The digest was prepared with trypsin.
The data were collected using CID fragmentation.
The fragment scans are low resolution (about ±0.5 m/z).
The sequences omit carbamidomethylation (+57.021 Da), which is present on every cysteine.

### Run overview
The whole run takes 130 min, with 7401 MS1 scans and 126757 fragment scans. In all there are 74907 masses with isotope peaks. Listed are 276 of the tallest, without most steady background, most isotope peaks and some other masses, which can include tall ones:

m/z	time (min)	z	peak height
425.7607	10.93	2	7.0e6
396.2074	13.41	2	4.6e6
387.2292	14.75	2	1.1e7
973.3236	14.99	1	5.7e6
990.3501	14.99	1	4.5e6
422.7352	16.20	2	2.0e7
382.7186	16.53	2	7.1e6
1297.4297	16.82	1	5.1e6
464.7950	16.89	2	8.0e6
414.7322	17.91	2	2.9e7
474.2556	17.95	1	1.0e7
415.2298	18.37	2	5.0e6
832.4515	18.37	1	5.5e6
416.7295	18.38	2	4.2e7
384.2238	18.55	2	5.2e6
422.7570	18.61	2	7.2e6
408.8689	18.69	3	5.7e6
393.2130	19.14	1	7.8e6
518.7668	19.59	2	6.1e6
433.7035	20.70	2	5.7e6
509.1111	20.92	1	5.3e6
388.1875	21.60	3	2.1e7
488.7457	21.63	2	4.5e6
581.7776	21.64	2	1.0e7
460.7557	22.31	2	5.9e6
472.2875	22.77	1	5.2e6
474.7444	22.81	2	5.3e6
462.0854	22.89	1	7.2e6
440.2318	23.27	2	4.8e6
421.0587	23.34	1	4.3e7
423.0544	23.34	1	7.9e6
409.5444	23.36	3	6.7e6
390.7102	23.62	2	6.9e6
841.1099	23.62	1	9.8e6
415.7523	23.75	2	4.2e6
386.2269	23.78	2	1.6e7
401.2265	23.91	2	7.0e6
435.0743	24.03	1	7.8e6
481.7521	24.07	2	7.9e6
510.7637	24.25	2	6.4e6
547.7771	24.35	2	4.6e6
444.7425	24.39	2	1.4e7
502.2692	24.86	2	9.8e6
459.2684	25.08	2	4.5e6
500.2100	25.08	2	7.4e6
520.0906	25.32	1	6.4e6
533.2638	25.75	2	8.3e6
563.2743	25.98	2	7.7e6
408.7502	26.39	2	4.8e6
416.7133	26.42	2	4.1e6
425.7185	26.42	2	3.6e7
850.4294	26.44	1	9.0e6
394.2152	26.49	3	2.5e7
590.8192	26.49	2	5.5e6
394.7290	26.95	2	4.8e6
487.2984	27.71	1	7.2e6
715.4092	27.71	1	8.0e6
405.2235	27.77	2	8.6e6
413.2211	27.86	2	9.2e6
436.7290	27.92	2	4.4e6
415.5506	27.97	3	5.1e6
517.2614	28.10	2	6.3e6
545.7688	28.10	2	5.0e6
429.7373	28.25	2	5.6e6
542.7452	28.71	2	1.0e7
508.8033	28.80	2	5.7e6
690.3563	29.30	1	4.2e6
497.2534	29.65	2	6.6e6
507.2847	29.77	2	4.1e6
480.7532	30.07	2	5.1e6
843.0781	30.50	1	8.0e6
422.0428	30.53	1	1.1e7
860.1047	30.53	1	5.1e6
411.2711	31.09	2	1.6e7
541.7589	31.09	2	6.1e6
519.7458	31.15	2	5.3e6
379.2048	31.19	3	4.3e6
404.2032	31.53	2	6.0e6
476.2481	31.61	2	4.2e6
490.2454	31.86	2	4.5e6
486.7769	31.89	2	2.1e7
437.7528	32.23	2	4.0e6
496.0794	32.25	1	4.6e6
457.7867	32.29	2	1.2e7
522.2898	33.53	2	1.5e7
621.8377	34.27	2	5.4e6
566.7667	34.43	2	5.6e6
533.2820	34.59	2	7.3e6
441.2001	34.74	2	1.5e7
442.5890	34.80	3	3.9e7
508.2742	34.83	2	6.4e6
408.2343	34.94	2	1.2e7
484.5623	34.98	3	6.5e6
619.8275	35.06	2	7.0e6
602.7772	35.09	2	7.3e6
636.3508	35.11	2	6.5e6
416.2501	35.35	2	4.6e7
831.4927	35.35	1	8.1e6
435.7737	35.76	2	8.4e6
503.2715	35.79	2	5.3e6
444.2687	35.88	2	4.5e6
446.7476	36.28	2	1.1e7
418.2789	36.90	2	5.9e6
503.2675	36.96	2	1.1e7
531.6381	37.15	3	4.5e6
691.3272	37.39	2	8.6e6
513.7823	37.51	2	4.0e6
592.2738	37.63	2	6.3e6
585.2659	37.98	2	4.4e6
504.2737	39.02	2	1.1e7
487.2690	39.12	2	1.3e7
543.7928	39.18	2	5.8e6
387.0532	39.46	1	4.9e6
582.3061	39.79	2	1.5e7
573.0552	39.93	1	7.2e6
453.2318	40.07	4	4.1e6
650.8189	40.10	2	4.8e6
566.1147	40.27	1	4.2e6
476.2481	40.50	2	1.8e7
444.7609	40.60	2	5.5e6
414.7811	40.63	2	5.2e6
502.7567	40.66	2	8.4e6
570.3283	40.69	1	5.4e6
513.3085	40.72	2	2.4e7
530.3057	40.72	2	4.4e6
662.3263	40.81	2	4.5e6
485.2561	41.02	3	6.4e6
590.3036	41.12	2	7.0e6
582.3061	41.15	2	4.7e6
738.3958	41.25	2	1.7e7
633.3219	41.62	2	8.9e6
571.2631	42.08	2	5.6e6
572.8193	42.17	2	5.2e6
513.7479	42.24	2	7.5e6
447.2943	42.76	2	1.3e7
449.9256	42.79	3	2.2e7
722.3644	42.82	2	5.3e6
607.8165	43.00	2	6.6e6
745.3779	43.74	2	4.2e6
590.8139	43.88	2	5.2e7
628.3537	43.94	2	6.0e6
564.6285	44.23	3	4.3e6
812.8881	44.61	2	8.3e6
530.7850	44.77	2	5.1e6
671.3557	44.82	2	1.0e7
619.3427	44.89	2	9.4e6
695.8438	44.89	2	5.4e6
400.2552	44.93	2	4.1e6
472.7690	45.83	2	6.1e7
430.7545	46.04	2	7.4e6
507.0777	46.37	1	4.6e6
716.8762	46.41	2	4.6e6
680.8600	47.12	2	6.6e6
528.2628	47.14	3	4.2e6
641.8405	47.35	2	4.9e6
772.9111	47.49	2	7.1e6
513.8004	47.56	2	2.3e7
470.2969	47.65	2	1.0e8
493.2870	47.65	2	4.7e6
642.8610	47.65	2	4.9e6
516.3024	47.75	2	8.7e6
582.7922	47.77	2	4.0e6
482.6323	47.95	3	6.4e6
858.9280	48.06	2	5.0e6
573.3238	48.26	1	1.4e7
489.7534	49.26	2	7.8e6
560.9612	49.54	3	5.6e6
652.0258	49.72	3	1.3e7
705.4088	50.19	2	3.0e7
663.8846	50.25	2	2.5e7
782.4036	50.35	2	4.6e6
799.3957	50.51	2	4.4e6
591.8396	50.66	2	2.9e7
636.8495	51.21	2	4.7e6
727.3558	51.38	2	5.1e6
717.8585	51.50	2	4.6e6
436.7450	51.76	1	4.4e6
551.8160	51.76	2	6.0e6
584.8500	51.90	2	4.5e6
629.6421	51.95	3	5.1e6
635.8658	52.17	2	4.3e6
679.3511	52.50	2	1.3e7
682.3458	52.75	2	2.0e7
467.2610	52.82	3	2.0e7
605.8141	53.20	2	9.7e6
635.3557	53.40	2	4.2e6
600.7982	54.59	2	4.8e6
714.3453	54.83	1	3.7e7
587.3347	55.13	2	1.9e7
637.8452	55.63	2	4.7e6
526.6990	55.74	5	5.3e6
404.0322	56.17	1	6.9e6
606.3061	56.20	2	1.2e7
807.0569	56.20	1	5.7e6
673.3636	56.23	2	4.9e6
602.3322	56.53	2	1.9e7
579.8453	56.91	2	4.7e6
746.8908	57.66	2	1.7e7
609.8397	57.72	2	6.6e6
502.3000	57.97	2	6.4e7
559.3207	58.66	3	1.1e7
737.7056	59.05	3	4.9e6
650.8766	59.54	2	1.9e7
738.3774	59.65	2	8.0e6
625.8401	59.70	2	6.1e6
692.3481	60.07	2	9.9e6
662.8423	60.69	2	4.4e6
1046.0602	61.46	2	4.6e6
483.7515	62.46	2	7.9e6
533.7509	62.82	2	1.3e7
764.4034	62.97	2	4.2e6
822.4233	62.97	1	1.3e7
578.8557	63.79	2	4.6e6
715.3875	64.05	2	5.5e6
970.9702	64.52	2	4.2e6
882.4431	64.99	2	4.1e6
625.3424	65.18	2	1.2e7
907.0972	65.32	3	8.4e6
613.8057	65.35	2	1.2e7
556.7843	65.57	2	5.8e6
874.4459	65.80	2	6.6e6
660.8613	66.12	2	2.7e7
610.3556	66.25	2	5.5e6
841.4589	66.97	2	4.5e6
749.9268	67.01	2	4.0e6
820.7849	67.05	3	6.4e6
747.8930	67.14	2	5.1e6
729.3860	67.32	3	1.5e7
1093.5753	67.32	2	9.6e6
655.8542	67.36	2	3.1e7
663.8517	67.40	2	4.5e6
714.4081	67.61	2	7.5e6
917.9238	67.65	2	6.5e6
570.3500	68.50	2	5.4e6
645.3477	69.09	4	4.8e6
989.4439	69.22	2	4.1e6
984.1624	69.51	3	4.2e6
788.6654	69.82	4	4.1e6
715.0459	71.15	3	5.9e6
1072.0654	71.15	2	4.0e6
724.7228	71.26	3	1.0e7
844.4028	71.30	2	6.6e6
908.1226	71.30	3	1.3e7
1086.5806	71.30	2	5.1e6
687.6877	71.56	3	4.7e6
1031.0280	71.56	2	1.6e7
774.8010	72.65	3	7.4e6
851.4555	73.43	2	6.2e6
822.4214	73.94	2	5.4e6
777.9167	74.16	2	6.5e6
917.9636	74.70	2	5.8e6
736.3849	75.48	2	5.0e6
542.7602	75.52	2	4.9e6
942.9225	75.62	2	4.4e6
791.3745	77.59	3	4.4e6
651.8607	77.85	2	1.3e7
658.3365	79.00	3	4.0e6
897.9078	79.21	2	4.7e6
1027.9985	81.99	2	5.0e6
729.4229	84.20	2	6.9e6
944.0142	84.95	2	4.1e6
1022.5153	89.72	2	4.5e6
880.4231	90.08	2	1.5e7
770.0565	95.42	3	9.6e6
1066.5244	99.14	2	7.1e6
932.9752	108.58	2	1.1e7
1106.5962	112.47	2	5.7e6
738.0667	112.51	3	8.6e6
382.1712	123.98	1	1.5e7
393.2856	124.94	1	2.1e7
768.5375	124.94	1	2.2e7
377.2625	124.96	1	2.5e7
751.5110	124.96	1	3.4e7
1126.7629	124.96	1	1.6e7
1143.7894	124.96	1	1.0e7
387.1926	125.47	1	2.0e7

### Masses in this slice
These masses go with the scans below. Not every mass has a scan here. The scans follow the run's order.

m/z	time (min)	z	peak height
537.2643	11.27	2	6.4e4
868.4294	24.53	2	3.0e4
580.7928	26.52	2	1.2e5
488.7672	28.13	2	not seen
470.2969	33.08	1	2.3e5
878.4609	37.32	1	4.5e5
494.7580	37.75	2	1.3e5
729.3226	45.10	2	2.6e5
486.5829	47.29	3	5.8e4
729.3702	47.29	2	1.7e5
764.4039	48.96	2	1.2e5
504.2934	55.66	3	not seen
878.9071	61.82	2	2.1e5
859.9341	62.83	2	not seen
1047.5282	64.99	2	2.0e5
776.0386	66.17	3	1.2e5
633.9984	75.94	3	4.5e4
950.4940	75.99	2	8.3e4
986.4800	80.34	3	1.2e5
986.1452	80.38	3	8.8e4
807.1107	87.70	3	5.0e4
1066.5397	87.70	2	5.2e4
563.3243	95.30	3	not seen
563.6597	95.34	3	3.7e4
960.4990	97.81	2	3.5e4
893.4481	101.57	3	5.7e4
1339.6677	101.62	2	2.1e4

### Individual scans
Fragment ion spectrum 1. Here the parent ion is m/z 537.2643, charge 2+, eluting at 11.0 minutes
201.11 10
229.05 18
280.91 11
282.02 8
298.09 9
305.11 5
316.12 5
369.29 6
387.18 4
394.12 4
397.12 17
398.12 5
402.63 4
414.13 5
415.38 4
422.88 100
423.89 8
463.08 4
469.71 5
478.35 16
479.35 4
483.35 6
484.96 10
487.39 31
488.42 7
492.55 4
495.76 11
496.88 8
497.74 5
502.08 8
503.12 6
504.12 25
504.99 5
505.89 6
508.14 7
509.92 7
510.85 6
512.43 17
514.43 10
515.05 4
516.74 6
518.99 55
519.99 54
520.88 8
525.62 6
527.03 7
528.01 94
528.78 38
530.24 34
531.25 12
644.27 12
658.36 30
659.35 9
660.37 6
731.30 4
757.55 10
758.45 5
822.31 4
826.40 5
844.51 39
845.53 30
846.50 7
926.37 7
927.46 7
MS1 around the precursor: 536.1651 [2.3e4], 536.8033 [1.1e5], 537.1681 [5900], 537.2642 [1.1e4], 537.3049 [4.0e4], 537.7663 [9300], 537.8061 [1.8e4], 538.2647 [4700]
Hits:
  EVNSPQNASK (prob. 60%)
  something else (prob. 40%)
Peak annotations: 305.11 (y3 +ASK) | 644.27 (y6 +PQN) | 731.30 (y7 +S) | 229.05 (b2 +EV) | 926.37 (y9-H2O) | 822.31 (b8-H2O) | 201.11 (a2) | 528.01 (parent-H2O 2+)

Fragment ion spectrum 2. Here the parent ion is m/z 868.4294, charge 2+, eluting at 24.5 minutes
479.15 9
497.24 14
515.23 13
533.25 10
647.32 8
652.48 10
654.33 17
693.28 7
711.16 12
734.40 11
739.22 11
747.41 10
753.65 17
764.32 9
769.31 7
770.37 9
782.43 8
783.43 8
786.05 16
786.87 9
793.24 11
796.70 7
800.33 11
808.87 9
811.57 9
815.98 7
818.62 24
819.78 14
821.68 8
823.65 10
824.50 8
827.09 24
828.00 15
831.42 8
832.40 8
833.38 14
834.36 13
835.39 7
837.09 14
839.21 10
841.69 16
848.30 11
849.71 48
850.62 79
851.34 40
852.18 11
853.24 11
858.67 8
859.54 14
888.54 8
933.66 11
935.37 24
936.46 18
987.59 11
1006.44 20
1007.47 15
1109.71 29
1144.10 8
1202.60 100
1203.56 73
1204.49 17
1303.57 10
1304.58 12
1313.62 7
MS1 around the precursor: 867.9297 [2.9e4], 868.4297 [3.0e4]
Hits:
  SAATTTPVAGSGSGSVQEK via the M+1 peak (prob. 90%)
Peak annotations: 647.32 (y6) | 734.40 (y7 +S) | 935.37 (y10 +GSG) | 1006.44 (y11 +A) | 1202.60 (y13 +PV) | 1303.57 (y14 +T) | 652.48 (y14 2+) | 533.25 (b6) | 800.33 (b9 +PVA) | 515.23 (b6-H2O) | 782.43 (b9-H2O) | 1313.62 (b16-H2O) | 936.46 (y10 isotope) | 1007.47 (y11 isotope) | 1203.56 (y13 isotope)

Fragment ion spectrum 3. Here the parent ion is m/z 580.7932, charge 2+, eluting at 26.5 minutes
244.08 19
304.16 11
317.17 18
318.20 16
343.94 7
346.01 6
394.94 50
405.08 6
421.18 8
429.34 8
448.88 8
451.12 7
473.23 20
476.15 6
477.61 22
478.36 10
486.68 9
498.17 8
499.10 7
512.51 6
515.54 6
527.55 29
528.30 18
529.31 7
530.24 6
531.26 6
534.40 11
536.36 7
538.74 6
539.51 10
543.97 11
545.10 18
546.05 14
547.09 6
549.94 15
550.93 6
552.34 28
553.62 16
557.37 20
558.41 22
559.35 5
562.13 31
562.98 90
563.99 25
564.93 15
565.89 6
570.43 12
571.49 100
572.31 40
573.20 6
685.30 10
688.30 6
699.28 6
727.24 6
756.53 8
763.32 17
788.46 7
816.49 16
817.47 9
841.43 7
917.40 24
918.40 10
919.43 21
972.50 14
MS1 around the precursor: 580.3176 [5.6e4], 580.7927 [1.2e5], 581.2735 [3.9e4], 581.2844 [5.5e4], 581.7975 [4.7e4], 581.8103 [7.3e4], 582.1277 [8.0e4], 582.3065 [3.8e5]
Hits:
  TSTDAVIGGDPK (prob. 99%)
Peak annotations: 244.08 (y2 +PK) | 473.23 (y5 +GGD) | 685.30 (y7 +VI) | 756.53 (y8 +A) | 972.50 (y10 +TD) | 486.68 (y10 2+) | 405.08 (b4) | 476.15 (b5 +A) | 688.30 (b7 +VI) | 917.40 (b10 +GGD) | 557.37 (b6-H2O) | 727.24 (b8-H2O) | 571.49 (parent-H2O 2+) | 918.40 (b10 isotope)

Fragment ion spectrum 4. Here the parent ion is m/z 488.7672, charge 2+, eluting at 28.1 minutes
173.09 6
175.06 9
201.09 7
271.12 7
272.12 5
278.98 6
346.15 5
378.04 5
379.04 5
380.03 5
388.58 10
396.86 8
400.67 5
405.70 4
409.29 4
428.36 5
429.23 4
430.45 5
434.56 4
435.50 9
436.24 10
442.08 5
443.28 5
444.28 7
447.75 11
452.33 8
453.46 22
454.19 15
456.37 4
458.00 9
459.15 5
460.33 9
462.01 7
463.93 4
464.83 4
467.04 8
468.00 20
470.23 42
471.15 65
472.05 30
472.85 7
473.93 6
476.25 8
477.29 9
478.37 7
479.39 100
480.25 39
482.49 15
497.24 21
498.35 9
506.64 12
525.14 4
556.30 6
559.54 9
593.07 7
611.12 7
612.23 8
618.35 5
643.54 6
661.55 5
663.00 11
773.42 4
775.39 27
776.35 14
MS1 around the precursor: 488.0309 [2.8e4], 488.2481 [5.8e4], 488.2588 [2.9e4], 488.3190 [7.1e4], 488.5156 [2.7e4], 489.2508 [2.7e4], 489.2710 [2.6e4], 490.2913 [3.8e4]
Hits: unidentified

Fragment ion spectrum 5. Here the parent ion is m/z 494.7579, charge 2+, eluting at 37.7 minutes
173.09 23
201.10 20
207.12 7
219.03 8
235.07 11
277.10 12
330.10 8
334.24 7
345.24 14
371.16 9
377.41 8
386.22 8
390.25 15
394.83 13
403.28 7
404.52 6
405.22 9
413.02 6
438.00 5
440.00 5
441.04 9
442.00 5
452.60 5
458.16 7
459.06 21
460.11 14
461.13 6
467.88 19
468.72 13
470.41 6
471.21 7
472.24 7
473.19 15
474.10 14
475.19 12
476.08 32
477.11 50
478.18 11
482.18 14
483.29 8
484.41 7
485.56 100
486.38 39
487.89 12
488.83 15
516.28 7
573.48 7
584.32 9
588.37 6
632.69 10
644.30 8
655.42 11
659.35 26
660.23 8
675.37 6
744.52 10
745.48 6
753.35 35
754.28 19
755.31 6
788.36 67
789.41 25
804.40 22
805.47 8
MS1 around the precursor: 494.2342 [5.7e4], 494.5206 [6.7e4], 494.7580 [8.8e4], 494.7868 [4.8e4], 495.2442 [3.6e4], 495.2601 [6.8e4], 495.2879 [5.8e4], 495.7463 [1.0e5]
Hits:
  SLEWQTPK (prob. 70%)
  something else (prob. 30%)
Peak annotations: 345.24 (y3 +TPK) | 473.19 (y4 +Q) | 659.35 (y5 +W) | 788.36 (y6 +E) | 394.83 (y6 2+) | 201.10 (b2 +SL) | 330.10 (b3 +E) | 516.28 (b4 +W) | 644.30 (b5 +Q) | 173.09 (a2) | 485.56 (parent-H2O 2+) | 660.23 (y5 isotope) | 789.41 (y6 isotope)

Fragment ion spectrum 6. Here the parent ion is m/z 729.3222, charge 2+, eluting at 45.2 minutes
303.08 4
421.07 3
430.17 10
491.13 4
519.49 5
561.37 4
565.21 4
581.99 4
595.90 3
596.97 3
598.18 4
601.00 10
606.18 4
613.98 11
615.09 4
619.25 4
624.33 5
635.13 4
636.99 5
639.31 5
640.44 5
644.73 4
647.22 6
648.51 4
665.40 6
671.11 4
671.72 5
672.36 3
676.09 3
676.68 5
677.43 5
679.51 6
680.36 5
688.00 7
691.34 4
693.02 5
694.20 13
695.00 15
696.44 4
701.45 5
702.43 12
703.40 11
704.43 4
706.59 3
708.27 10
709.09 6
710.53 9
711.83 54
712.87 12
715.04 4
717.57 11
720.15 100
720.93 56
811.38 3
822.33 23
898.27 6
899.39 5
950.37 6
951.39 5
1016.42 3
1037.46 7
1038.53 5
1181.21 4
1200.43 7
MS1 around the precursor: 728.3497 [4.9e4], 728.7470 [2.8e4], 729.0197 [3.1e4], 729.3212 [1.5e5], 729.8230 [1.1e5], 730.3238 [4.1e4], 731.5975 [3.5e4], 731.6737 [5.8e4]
Hits:
  QEYSQTCDWIK (prob. 99%)
Peak annotations: 561.37 (y4) | 822.33 (y6 +TC) | 950.37 (y7 +Q) | 1037.46 (y8 +S) | 1200.43 (y9 +Y) | 601.00 (y9 2+) | 421.07 (b3 +QEY) | 491.13 (b4-NH3) | 619.25 (b5-NH3) | 720.15 (parent-H2O 2+) | 1038.53 (y8 isotope)

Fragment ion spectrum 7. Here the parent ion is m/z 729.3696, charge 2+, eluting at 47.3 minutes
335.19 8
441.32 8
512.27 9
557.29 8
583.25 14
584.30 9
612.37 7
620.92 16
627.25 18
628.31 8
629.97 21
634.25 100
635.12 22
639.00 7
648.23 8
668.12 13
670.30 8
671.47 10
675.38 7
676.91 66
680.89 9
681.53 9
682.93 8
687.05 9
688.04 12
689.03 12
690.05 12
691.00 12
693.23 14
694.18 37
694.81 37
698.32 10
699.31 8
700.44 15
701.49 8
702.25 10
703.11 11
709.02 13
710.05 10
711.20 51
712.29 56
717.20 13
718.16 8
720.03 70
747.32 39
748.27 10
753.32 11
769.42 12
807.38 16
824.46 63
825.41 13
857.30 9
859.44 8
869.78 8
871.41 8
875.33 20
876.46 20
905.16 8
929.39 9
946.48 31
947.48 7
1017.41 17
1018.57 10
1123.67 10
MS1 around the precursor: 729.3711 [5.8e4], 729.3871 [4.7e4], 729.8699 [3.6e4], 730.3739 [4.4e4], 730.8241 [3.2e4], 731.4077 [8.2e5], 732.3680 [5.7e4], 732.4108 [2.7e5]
Hits:
  AQQLAAQLPAMCR (prob. 99%)
Peak annotations: 335.19 (y2 +CR) | 634.25 (y5 +PAM) | 747.32 (y6 +L) | 875.33 (y7 +Q) | 946.48 (y8 +A) | 1017.41 (y9 +A) | 629.97 (y11 2+ +QL) | 441.32 (b4) | 512.27 (b5 +A) | 583.25 (b6 +A) | 711.20 (b7 +Q) | 824.46 (b8 +L) | 1123.67 (b11 +PAM) | 929.39 (y8-NH3) | 693.23 (b7-H2O) | 807.38 (b8-NH3) | 720.03 (parent-H2O 2+) | 635.12 (y5 isotope) | 748.27 (y6 isotope) | 825.41 (b8 isotope) | 947.48 (y8 isotope) | 1018.57 (y9 isotope)

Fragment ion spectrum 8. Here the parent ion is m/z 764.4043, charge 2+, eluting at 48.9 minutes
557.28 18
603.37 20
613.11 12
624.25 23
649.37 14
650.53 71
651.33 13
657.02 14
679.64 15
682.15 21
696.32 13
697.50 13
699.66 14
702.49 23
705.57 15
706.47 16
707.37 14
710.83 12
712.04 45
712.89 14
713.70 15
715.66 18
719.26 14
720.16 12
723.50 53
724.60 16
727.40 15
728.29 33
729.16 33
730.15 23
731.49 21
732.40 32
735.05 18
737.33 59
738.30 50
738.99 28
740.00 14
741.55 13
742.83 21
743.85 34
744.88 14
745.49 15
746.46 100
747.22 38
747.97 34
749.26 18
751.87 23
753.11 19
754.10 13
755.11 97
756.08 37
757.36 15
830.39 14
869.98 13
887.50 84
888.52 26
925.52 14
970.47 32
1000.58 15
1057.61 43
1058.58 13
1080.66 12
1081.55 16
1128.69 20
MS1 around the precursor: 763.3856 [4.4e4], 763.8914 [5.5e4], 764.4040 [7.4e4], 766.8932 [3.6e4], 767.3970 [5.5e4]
Hits:
  LGNDAGIGQVVEVEK (prob. 99%)
Peak annotations: 603.37 (y5) | 702.49 (y6 +V) | 830.39 (y7 +Q) | 887.50 (y8 +G) | 1000.58 (y9 +I) | 1057.61 (y10 +G) | 1128.69 (y11 +A) | 925.52 (b10) | 624.25 (b7-NH3) | 755.11 (parent-H2O 2+) | 888.52 (y8 isotope) | 1058.58 (y10 isotope)

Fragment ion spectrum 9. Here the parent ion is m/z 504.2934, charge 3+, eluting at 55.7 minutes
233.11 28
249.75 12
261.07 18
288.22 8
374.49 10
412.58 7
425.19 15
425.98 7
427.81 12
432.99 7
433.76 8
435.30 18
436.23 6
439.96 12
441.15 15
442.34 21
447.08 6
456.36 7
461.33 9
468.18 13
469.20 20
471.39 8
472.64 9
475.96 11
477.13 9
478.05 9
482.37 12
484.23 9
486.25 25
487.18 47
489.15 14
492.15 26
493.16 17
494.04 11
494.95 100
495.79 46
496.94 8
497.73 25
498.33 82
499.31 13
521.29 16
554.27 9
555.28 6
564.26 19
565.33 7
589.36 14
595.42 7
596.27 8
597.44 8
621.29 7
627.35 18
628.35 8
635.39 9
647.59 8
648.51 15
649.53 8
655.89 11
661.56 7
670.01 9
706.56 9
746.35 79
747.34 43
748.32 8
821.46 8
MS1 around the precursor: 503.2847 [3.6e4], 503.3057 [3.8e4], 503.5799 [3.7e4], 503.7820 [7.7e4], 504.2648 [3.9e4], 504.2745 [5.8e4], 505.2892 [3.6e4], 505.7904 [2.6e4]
Hits:
  SKTPLENLEPILR via the M+1 peak (prob. 99%)
Peak annotations: 288.22 (y2 +LR) | 498.33 (y4 +PI) | 627.35 (y5 +E) | 427.81 (y7 2+ +NL) | 597.44 (y10 2+ +PLE) | 442.34 (b8 2+) | 499.31 (y4 isotope) | 628.35 (y5 isotope)

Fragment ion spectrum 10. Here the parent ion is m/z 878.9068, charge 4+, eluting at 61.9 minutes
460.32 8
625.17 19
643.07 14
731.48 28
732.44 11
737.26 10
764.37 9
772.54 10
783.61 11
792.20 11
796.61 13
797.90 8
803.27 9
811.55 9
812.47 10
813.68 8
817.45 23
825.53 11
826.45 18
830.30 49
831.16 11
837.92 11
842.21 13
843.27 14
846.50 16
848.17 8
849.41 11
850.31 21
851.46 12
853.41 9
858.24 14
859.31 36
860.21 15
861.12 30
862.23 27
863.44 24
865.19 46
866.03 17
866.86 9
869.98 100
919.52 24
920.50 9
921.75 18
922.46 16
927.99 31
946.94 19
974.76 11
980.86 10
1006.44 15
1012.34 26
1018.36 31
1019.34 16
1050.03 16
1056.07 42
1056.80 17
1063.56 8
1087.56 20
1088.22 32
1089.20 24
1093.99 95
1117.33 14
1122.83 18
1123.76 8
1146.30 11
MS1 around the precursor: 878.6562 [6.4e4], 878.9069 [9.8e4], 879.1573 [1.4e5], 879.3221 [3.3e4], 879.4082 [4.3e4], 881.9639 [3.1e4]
Hits:
  KEAENCDCLQGFQVCHSLGGGTGSGMGTLLISK via the M+1 peak (prob. 50%)
  KEAEDCDCLQGFQVCHSLGGGTGSGMGTLLISK (prob. 40%)
The evidence is split between these peptides.
Peak annotations (best match): 460.32 (y4) | 731.48 (y7 +GTL) | 919.52 (y9 +GM) | 1006.44 (y10 +S) | 1063.56 (y11 +G) | 1146.30 (b20 2+) | 865.19 (b24 3+) | 927.99 (b26 3+ +GM) | 1018.36 (b29 3+ +GTL) | 1056.07 (b30 3+ +L)

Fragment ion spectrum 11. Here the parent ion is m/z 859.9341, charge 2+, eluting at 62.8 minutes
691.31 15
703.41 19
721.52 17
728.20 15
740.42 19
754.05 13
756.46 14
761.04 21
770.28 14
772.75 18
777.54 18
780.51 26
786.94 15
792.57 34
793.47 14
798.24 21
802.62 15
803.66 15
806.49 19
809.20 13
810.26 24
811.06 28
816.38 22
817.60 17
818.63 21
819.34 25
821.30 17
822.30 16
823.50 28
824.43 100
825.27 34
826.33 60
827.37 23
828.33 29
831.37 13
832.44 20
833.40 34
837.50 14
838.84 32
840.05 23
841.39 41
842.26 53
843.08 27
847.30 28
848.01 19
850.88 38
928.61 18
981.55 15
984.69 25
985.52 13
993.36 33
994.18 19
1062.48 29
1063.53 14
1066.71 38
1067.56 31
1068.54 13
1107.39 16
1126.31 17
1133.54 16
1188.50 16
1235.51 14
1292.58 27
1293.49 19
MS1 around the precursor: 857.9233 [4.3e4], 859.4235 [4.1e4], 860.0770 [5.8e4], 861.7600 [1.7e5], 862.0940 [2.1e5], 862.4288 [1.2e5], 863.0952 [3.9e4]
Hits:
  VVDIGQDEATACSLLK (prob. 90%)
Peak annotations: 691.31 (y6) | 792.57 (y7 +T) | 1107.39 (y10 +DEA) | 1235.51 (y11 +Q) | 1292.58 (y12 +G) | 761.04 (y14 2+ +DI) | 850.88 (parent-H2O 2+) | 793.47 (y7 isotope) | 1293.49 (y12 isotope)

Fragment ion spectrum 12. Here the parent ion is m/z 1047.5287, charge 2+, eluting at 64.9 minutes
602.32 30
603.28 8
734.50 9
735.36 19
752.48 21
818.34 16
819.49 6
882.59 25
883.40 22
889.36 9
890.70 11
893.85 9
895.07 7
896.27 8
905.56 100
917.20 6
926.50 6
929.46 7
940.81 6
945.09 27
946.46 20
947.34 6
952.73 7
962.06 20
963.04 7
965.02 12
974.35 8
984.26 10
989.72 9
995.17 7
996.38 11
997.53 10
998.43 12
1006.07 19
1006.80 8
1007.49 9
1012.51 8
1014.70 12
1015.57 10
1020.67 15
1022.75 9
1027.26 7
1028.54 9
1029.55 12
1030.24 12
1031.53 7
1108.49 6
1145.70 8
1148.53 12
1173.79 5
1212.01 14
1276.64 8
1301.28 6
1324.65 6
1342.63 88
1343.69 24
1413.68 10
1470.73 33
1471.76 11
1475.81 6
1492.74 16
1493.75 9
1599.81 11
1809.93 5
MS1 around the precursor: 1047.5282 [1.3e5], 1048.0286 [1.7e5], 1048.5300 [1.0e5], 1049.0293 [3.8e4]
Hits:
  GNLPLEGAPTVVQSEPWDGK (prob. 90%)
Peak annotations: 602.32 (y5) | 818.34 (y7 +SE) | 946.46 (y8 +Q) | 1342.63 (y12) | 1413.68 (y13 +A) | 1470.73 (y14 +G) | 1599.81 (y15 +E) | 1809.93 (y17 +PL) | 905.56 (y17 2+) | 962.06 (y18 2+ +L) | 752.48 (b8) | 1148.53 (b12) | 1276.64 (b13 +Q) | 1492.74 (b15 +SE) | 929.46 (y8-NH3) | 1028.54 (y9-NH3) | 1324.65 (y12-H2O) | 734.50 (b8-H2O) | 735.36 (b8-NH3) | 1031.53 (b11-H2O) | 1475.81 (b15-NH3) | 603.28 (y5 isotope) | 819.49 (y7 isotope) | 947.34 (y8 isotope) | 1343.69 (y12 isotope) | 1471.76 (y14 isotope) | 1493.75 (b15 isotope)

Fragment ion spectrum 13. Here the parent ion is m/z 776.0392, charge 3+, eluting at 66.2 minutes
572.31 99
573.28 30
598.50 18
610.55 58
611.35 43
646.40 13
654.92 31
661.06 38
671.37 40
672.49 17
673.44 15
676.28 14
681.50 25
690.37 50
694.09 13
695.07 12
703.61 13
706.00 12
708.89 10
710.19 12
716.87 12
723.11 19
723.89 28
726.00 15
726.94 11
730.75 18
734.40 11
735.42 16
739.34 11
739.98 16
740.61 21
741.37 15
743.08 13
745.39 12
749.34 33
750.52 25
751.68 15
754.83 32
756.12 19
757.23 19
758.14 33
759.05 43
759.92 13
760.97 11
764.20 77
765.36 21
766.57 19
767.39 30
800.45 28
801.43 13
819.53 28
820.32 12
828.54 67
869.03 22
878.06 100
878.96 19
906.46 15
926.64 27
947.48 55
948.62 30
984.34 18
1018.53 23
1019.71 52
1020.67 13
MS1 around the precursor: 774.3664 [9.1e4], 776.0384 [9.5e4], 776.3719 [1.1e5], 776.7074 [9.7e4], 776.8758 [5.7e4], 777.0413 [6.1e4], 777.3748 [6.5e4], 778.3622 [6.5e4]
Hits:
  CQADSPNTHIALAFEVPGGWR (prob. 99%)
Peak annotations: 572.31 (y5) | 671.37 (y6 +V) | 800.45 (y7 +E) | 947.48 (y8 +F) | 1018.53 (y9 +A) | 1019.71 (y19 2+) | 598.50 (b11 2+) | 654.92 (b12 2+ +L) | 690.37 (b13 2+ +A) | 764.20 (b14 2+ +F) | 828.54 (b15 2+ +E) | 878.06 (b16 2+ +V) | 926.64 (y17 2+ or b17 2+) | 573.28 (y5 isotope) | 672.49 (y6 isotope) | 801.43 (y7 isotope) | 948.62 (y8 isotope)

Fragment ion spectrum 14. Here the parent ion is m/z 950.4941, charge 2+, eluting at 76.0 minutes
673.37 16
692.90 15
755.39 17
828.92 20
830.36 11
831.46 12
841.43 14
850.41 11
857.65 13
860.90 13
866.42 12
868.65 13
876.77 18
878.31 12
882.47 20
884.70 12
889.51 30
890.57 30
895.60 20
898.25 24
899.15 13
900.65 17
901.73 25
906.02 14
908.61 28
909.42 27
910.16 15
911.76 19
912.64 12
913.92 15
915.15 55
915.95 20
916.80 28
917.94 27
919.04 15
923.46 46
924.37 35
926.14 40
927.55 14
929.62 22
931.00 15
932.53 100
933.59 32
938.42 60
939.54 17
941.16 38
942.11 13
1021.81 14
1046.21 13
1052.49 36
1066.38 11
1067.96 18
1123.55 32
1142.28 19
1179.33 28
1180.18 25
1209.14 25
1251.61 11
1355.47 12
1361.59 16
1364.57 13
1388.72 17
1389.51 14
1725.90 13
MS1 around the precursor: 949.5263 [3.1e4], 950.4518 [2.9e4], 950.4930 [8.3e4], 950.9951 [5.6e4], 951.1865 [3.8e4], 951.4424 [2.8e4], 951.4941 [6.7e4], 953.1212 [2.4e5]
Hits:
  SLYTALQAYSEQGSLLR (prob. 99%)
Peak annotations: 673.37 (y6) | 889.51 (y8 +SE) | 1052.49 (y9 +Y) | 1123.55 (y10 +A) | 1251.61 (y11 +Q) | 1364.57 (y12 +L) | 850.41 (y15 2+ +YTA) | 1355.47 (b12) | 1725.90 (b16) | 830.36 (b8-H2O) | 831.46 (b8-NH3) | 941.16 (parent-H2O 2+)

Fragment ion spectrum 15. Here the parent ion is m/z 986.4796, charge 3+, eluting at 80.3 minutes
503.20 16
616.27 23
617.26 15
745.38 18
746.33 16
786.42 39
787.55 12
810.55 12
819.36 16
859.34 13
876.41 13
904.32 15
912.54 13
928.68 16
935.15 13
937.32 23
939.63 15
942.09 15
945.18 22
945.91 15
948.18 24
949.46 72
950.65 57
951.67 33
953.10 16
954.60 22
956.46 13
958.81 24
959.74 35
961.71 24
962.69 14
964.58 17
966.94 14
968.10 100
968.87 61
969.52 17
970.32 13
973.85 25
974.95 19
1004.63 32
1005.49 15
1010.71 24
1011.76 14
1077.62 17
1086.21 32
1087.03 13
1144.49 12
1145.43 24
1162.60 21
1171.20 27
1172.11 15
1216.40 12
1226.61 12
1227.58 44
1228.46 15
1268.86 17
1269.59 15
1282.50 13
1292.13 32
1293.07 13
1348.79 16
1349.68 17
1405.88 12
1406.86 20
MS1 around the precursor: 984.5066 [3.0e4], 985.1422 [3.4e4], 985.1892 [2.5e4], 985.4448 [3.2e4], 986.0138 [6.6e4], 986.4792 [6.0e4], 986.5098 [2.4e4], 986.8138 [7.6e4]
Hits:
  SEGFLQTIKDEEGEGCNIYGILEINK via the M+1 peak (prob. 90%)
Peak annotations: 503.20 (y4) | 616.27 (y5 +L) | 786.42 (y7 +GI) | 949.46 (y8 +Y) | 1268.86 (y22 2+) | 876.41 (b8) | 948.18 (b17 2+) | 1086.21 (b19 2+ +IY) | 1171.20 (b21 2+ +GI) | 1227.58 (b22 2+ +L) | 1292.13 (b23 2+ +E) | 1348.79 (b24 2+ +I) | 1405.88 (b25 2+ +N) | 968.10 (y17-H2O 2+) | 745.38 (b7-H2O) | 859.34 (b8-NH3) | 1004.63 (b18 2+ or b9) | 787.55 (y7 isotope)

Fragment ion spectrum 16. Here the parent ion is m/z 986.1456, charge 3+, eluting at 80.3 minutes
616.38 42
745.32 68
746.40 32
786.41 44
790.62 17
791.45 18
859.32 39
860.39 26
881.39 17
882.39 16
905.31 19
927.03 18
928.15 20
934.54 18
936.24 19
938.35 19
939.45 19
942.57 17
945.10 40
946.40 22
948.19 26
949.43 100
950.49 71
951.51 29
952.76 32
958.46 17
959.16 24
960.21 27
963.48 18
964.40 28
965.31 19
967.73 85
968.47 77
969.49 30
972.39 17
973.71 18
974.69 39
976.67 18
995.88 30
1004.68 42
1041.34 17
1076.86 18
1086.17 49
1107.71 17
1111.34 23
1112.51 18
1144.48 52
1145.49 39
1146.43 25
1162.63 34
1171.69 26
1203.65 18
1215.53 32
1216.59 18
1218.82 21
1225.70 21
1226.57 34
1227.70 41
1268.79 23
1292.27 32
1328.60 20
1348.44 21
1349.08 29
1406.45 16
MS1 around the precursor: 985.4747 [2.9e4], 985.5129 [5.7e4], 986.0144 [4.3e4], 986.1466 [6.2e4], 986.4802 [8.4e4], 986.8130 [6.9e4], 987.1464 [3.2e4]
Hits:
  SEGFLQTIKDEEGEGCNIYGILEINK (prob. 90%)
Peak annotations: 616.38 (y5) | 786.41 (y7 +GI) | 949.43 (y8 +Y) | 790.62 (y14 2+) | 1041.34 (y18 2+) | 1268.79 (y22 2+) | 948.19 (b17 2+) | 1086.17 (b19 2+ +IY) | 1227.70 (b22 2+ +GIL) | 1292.27 (b23 2+ +E) | 1349.08 (b24 2+ +I) | 745.32 (b7-H2O) | 1004.68 (b18 2+ or b9) | 746.40 (b7-H2O isotope) | 950.49 (y8 isotope)

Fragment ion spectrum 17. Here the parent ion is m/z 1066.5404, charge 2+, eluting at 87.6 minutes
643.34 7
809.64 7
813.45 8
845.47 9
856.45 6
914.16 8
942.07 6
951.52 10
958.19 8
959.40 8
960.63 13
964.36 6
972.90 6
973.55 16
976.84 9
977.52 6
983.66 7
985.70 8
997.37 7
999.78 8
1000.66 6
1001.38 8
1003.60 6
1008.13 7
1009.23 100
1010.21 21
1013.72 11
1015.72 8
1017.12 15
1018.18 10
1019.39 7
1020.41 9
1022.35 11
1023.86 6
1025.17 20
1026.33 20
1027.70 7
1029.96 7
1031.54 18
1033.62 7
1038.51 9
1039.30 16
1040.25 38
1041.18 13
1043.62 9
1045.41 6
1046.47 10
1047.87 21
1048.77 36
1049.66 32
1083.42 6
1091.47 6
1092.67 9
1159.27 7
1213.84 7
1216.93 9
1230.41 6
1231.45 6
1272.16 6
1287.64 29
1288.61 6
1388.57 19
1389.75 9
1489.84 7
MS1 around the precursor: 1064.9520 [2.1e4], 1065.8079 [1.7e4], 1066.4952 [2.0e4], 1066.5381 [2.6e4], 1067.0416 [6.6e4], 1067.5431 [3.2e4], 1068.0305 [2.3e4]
Hits: no confident match

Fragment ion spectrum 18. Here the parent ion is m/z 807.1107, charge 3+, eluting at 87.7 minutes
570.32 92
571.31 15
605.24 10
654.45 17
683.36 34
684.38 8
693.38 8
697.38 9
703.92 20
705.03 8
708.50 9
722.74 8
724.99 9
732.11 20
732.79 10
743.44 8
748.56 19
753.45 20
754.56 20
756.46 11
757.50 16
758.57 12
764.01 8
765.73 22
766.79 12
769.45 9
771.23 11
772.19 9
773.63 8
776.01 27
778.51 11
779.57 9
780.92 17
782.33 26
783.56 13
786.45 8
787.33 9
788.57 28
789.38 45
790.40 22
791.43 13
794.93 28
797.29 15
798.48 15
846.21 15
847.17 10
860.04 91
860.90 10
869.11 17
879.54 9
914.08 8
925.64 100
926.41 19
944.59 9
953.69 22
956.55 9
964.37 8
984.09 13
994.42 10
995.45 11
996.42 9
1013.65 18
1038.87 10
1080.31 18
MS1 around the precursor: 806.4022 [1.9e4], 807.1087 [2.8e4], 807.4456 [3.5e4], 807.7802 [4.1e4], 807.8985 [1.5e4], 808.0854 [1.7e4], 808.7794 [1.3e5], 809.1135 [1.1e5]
Hits:
  SAPSPAAAAAAEAAAVVGSSVIPIVNK (prob. 90%)
Peak annotations: 570.32 (y5) | 683.36 (y6 +I) | 782.33 (y7 +V) | 956.55 (y9 +SS) | 1013.65 (y10 +G) | 654.45 (b16 2+) | 776.01 (b19 2+ +VGS) | 925.64 (b22 2+ +SVI) | 860.04 (b21-H2O 2+) | 703.92 (b17 2+ or y15-H2O 2+) | 995.45 (b12 or y10-H2O) | 571.31 (y5 isotope) | 684.38 (y6 isotope)

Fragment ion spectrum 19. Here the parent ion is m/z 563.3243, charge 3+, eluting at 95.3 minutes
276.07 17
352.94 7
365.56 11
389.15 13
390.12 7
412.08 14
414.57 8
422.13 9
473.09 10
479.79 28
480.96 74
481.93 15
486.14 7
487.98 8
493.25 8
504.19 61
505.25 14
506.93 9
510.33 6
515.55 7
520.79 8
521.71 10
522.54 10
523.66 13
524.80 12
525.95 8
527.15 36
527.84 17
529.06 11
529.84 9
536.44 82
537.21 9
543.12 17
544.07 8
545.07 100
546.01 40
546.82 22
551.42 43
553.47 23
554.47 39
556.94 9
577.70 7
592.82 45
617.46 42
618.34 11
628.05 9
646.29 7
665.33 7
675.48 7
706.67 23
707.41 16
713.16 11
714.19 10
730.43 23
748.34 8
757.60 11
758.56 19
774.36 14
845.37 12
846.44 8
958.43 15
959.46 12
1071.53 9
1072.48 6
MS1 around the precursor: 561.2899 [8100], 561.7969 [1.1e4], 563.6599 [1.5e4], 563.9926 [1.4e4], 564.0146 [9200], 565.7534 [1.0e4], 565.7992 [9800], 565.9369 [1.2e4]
Hits:
  YLTEPAVALILDLTR (prob. 99%)
Peak annotations: 276.07 (y2 +TR) | 389.15 (y3 +L) | 504.19 (y4 +D) | 617.46 (y5 +L) | 730.43 (y6 +I) | 422.13 (y7 2+ +L) | 543.12 (y10 2+ +AVA) | 774.36 (b7) | 845.37 (b8 +A) | 958.43 (b9 +L) | 479.79 (b9 2+) | 1071.53 (b10 +I) | 536.44 (b10 2+) | 592.82 (b11 2+ +L) | 757.60 (b14 2+ +DLT) | 486.14 (y4-H2O) | 527.15 (b10-H2O 2+) | 748.34 (b14-H2O 2+) | 706.67 (y13 2+ or b13 2+) | 505.25 (y4 isotope) | 618.34 (y5 isotope) | 846.44 (b8 isotope) | 1072.48 (b10 isotope)

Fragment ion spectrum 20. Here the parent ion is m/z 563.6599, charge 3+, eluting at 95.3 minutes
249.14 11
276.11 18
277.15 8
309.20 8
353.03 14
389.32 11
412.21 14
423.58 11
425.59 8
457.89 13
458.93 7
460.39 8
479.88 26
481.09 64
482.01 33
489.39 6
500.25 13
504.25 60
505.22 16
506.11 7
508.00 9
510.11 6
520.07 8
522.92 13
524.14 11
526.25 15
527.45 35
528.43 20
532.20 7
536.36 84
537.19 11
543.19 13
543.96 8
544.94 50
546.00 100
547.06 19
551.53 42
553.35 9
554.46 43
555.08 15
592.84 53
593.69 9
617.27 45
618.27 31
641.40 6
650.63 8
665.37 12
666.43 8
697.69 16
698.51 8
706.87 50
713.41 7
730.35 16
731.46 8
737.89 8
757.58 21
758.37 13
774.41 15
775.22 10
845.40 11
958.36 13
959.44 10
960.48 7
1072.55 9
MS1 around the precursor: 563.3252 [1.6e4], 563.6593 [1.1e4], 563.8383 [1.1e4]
Hits:
  YLTEPAVALILDLTR via the M+1 peak (prob. 99%)
Peak annotations: 276.11 (y2 +TR) | 389.32 (y3 +L) | 504.25 (y4 +D) | 617.27 (y5 +L) | 309.20 (y5 2+) | 730.35 (y6 +I) | 457.89 (y8 2+ +AL) | 543.19 (y10 2+ +AV) | 774.41 (b7) | 845.40 (b8 +A) | 958.36 (b9 +L) | 479.88 (b9 2+) | 536.36 (b10 2+ +I) | 592.84 (b11 2+ +L) | 757.58 (b14 2+ +DLT) | 713.41 (y6-NH3) | 527.45 (b10-H2O 2+) | 641.40 (b12-H2O 2+) | 249.14 (a2) | 706.87 (b13 2+ or y13 2+) | 505.22 (y4 isotope) | 731.46 (y6 isotope) | 959.44 (b9 isotope)

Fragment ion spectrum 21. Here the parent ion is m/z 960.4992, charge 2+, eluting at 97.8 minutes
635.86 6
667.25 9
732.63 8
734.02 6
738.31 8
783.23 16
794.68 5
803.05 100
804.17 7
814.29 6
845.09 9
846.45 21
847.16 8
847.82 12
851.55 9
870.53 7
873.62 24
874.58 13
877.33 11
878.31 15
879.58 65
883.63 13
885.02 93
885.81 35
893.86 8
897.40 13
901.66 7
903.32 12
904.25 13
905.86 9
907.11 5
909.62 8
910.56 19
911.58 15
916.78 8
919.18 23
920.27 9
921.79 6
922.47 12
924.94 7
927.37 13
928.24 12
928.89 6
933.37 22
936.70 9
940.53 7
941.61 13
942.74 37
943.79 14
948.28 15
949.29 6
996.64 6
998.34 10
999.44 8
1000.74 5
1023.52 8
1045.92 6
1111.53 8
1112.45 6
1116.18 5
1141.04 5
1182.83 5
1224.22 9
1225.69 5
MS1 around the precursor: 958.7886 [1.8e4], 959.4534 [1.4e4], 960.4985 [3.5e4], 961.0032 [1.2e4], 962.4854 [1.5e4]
Hits:
  DLSPPWLLFIAENGYGK (prob. 80%)
  something else (prob. 20%)
Peak annotations: 667.25 (y6) | 738.31 (y7 +A) | 851.55 (y8 +I) | 998.34 (y9 +F) | 1111.53 (y10 +L) | 803.05 (y14 2+) | 846.45 (y15 2+ +S) | 922.47 (b8) | 1182.83 (b10 +FI) | 1225.69 (a11) | 1112.45 (y10 isotope)

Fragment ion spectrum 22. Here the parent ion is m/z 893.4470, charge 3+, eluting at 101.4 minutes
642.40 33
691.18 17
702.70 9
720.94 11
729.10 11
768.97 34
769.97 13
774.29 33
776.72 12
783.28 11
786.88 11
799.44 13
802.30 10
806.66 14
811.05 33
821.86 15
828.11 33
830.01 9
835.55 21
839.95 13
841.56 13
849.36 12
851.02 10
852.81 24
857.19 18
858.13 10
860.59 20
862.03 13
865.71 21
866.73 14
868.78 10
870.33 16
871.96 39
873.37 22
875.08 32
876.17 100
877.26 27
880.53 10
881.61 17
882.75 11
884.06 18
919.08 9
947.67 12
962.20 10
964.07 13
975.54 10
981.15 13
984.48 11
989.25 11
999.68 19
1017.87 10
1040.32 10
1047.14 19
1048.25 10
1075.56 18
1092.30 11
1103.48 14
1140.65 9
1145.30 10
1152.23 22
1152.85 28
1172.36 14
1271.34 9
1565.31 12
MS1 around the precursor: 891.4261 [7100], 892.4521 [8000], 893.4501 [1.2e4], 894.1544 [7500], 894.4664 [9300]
Hits:
  TEDLENGCLLYGSLLEDIGIDLPK via the M+1 peak (prob. 90%)
Peak annotations: 642.40 (y6) | 870.33 (y8 +DI) | 999.68 (y9 +E) | 783.28 (b14 2+) | 839.95 (b15 2+ +L) | 962.20 (b17 2+ +ED) | 1047.14 (b19 2+ +IG) | 1103.48 (b20 2+ +I) | 774.29 (b14-H2O 2+) | 1152.23 (b21-H2O 2+)

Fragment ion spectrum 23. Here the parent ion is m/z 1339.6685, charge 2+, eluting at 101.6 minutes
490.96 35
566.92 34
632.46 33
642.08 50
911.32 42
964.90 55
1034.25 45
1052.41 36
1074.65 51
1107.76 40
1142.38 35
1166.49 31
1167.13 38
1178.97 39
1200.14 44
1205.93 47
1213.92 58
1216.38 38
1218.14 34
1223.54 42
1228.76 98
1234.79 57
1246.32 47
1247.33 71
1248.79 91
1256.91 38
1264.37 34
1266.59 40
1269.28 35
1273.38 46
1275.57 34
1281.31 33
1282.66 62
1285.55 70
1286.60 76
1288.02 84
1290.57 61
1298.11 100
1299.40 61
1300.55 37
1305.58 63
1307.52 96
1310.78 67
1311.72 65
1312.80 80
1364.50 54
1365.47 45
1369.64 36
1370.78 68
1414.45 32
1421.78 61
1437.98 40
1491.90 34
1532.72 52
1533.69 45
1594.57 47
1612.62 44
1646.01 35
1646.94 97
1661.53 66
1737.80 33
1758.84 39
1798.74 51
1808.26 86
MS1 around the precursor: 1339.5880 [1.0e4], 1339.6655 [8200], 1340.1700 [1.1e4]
Hits:
  TEDLENGCLLYGSLLEDIGIDLPK via the M+1 peak (prob. 70%)
  something else (prob. 30%)
Peak annotations: 1312.80 (y12) | 1369.64 (y13 +G) | 1532.72 (y14 +Y) | 1646.01 (y15 +L) | 1758.84 (y16 +L) | 1290.57 (b11-H2O) | 1533.69 (y14 isotope)

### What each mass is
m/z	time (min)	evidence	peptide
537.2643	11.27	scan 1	EVNSPQNASK (uncertain)
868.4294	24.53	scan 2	SAATTTPVAGSGSGSVQEK via the M+1 peak
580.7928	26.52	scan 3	TSTDAVIGGDPK
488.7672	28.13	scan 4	unassigned
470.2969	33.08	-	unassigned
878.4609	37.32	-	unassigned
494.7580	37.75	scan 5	SLEWQTPK (uncertain)
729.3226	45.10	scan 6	QEYSQTCDWIK
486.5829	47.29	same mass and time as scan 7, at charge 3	AQQLAAQLPAMCR
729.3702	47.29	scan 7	AQQLAAQLPAMCR
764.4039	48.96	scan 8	LGNDAGIGQVVEVEK
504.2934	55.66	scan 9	SKTPLENLEPILR via the M+1 peak
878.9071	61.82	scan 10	KEAENCDCLQGFQVCHSLGGGTGSGMGTLLISK via the M+1 peak (only a guess)
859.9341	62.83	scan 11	VVDIGQDEATACSLLK
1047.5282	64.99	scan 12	GNLPLEGAPTVVQSEPWDGK
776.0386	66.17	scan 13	CQADSPNTHIALAFEVPGGWR
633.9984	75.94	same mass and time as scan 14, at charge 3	SLYTALQAYSEQGSLLR
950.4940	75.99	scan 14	SLYTALQAYSEQGSLLR
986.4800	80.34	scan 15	SEGFLQTIKDEEGEGCNIYGILEINK via the M+1 peak
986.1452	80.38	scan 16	SEGFLQTIKDEEGEGCNIYGILEINK
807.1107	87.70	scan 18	SAPSPAAAAAAEAAAVVGSSVIPIVNK
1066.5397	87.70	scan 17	unassigned
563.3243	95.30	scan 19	YLTEPAVALILDLTR
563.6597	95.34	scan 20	YLTEPAVALILDLTR via the M+1 peak
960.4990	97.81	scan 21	DLSPPWLLFIAENGYGK (uncertain)
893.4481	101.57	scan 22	TEDLENGCLLYGSLLEDIGIDLPK via the M+1 peak
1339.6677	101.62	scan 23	TEDLENGCLLYGSLLEDIGIDLPK via the M+1 peak (uncertain)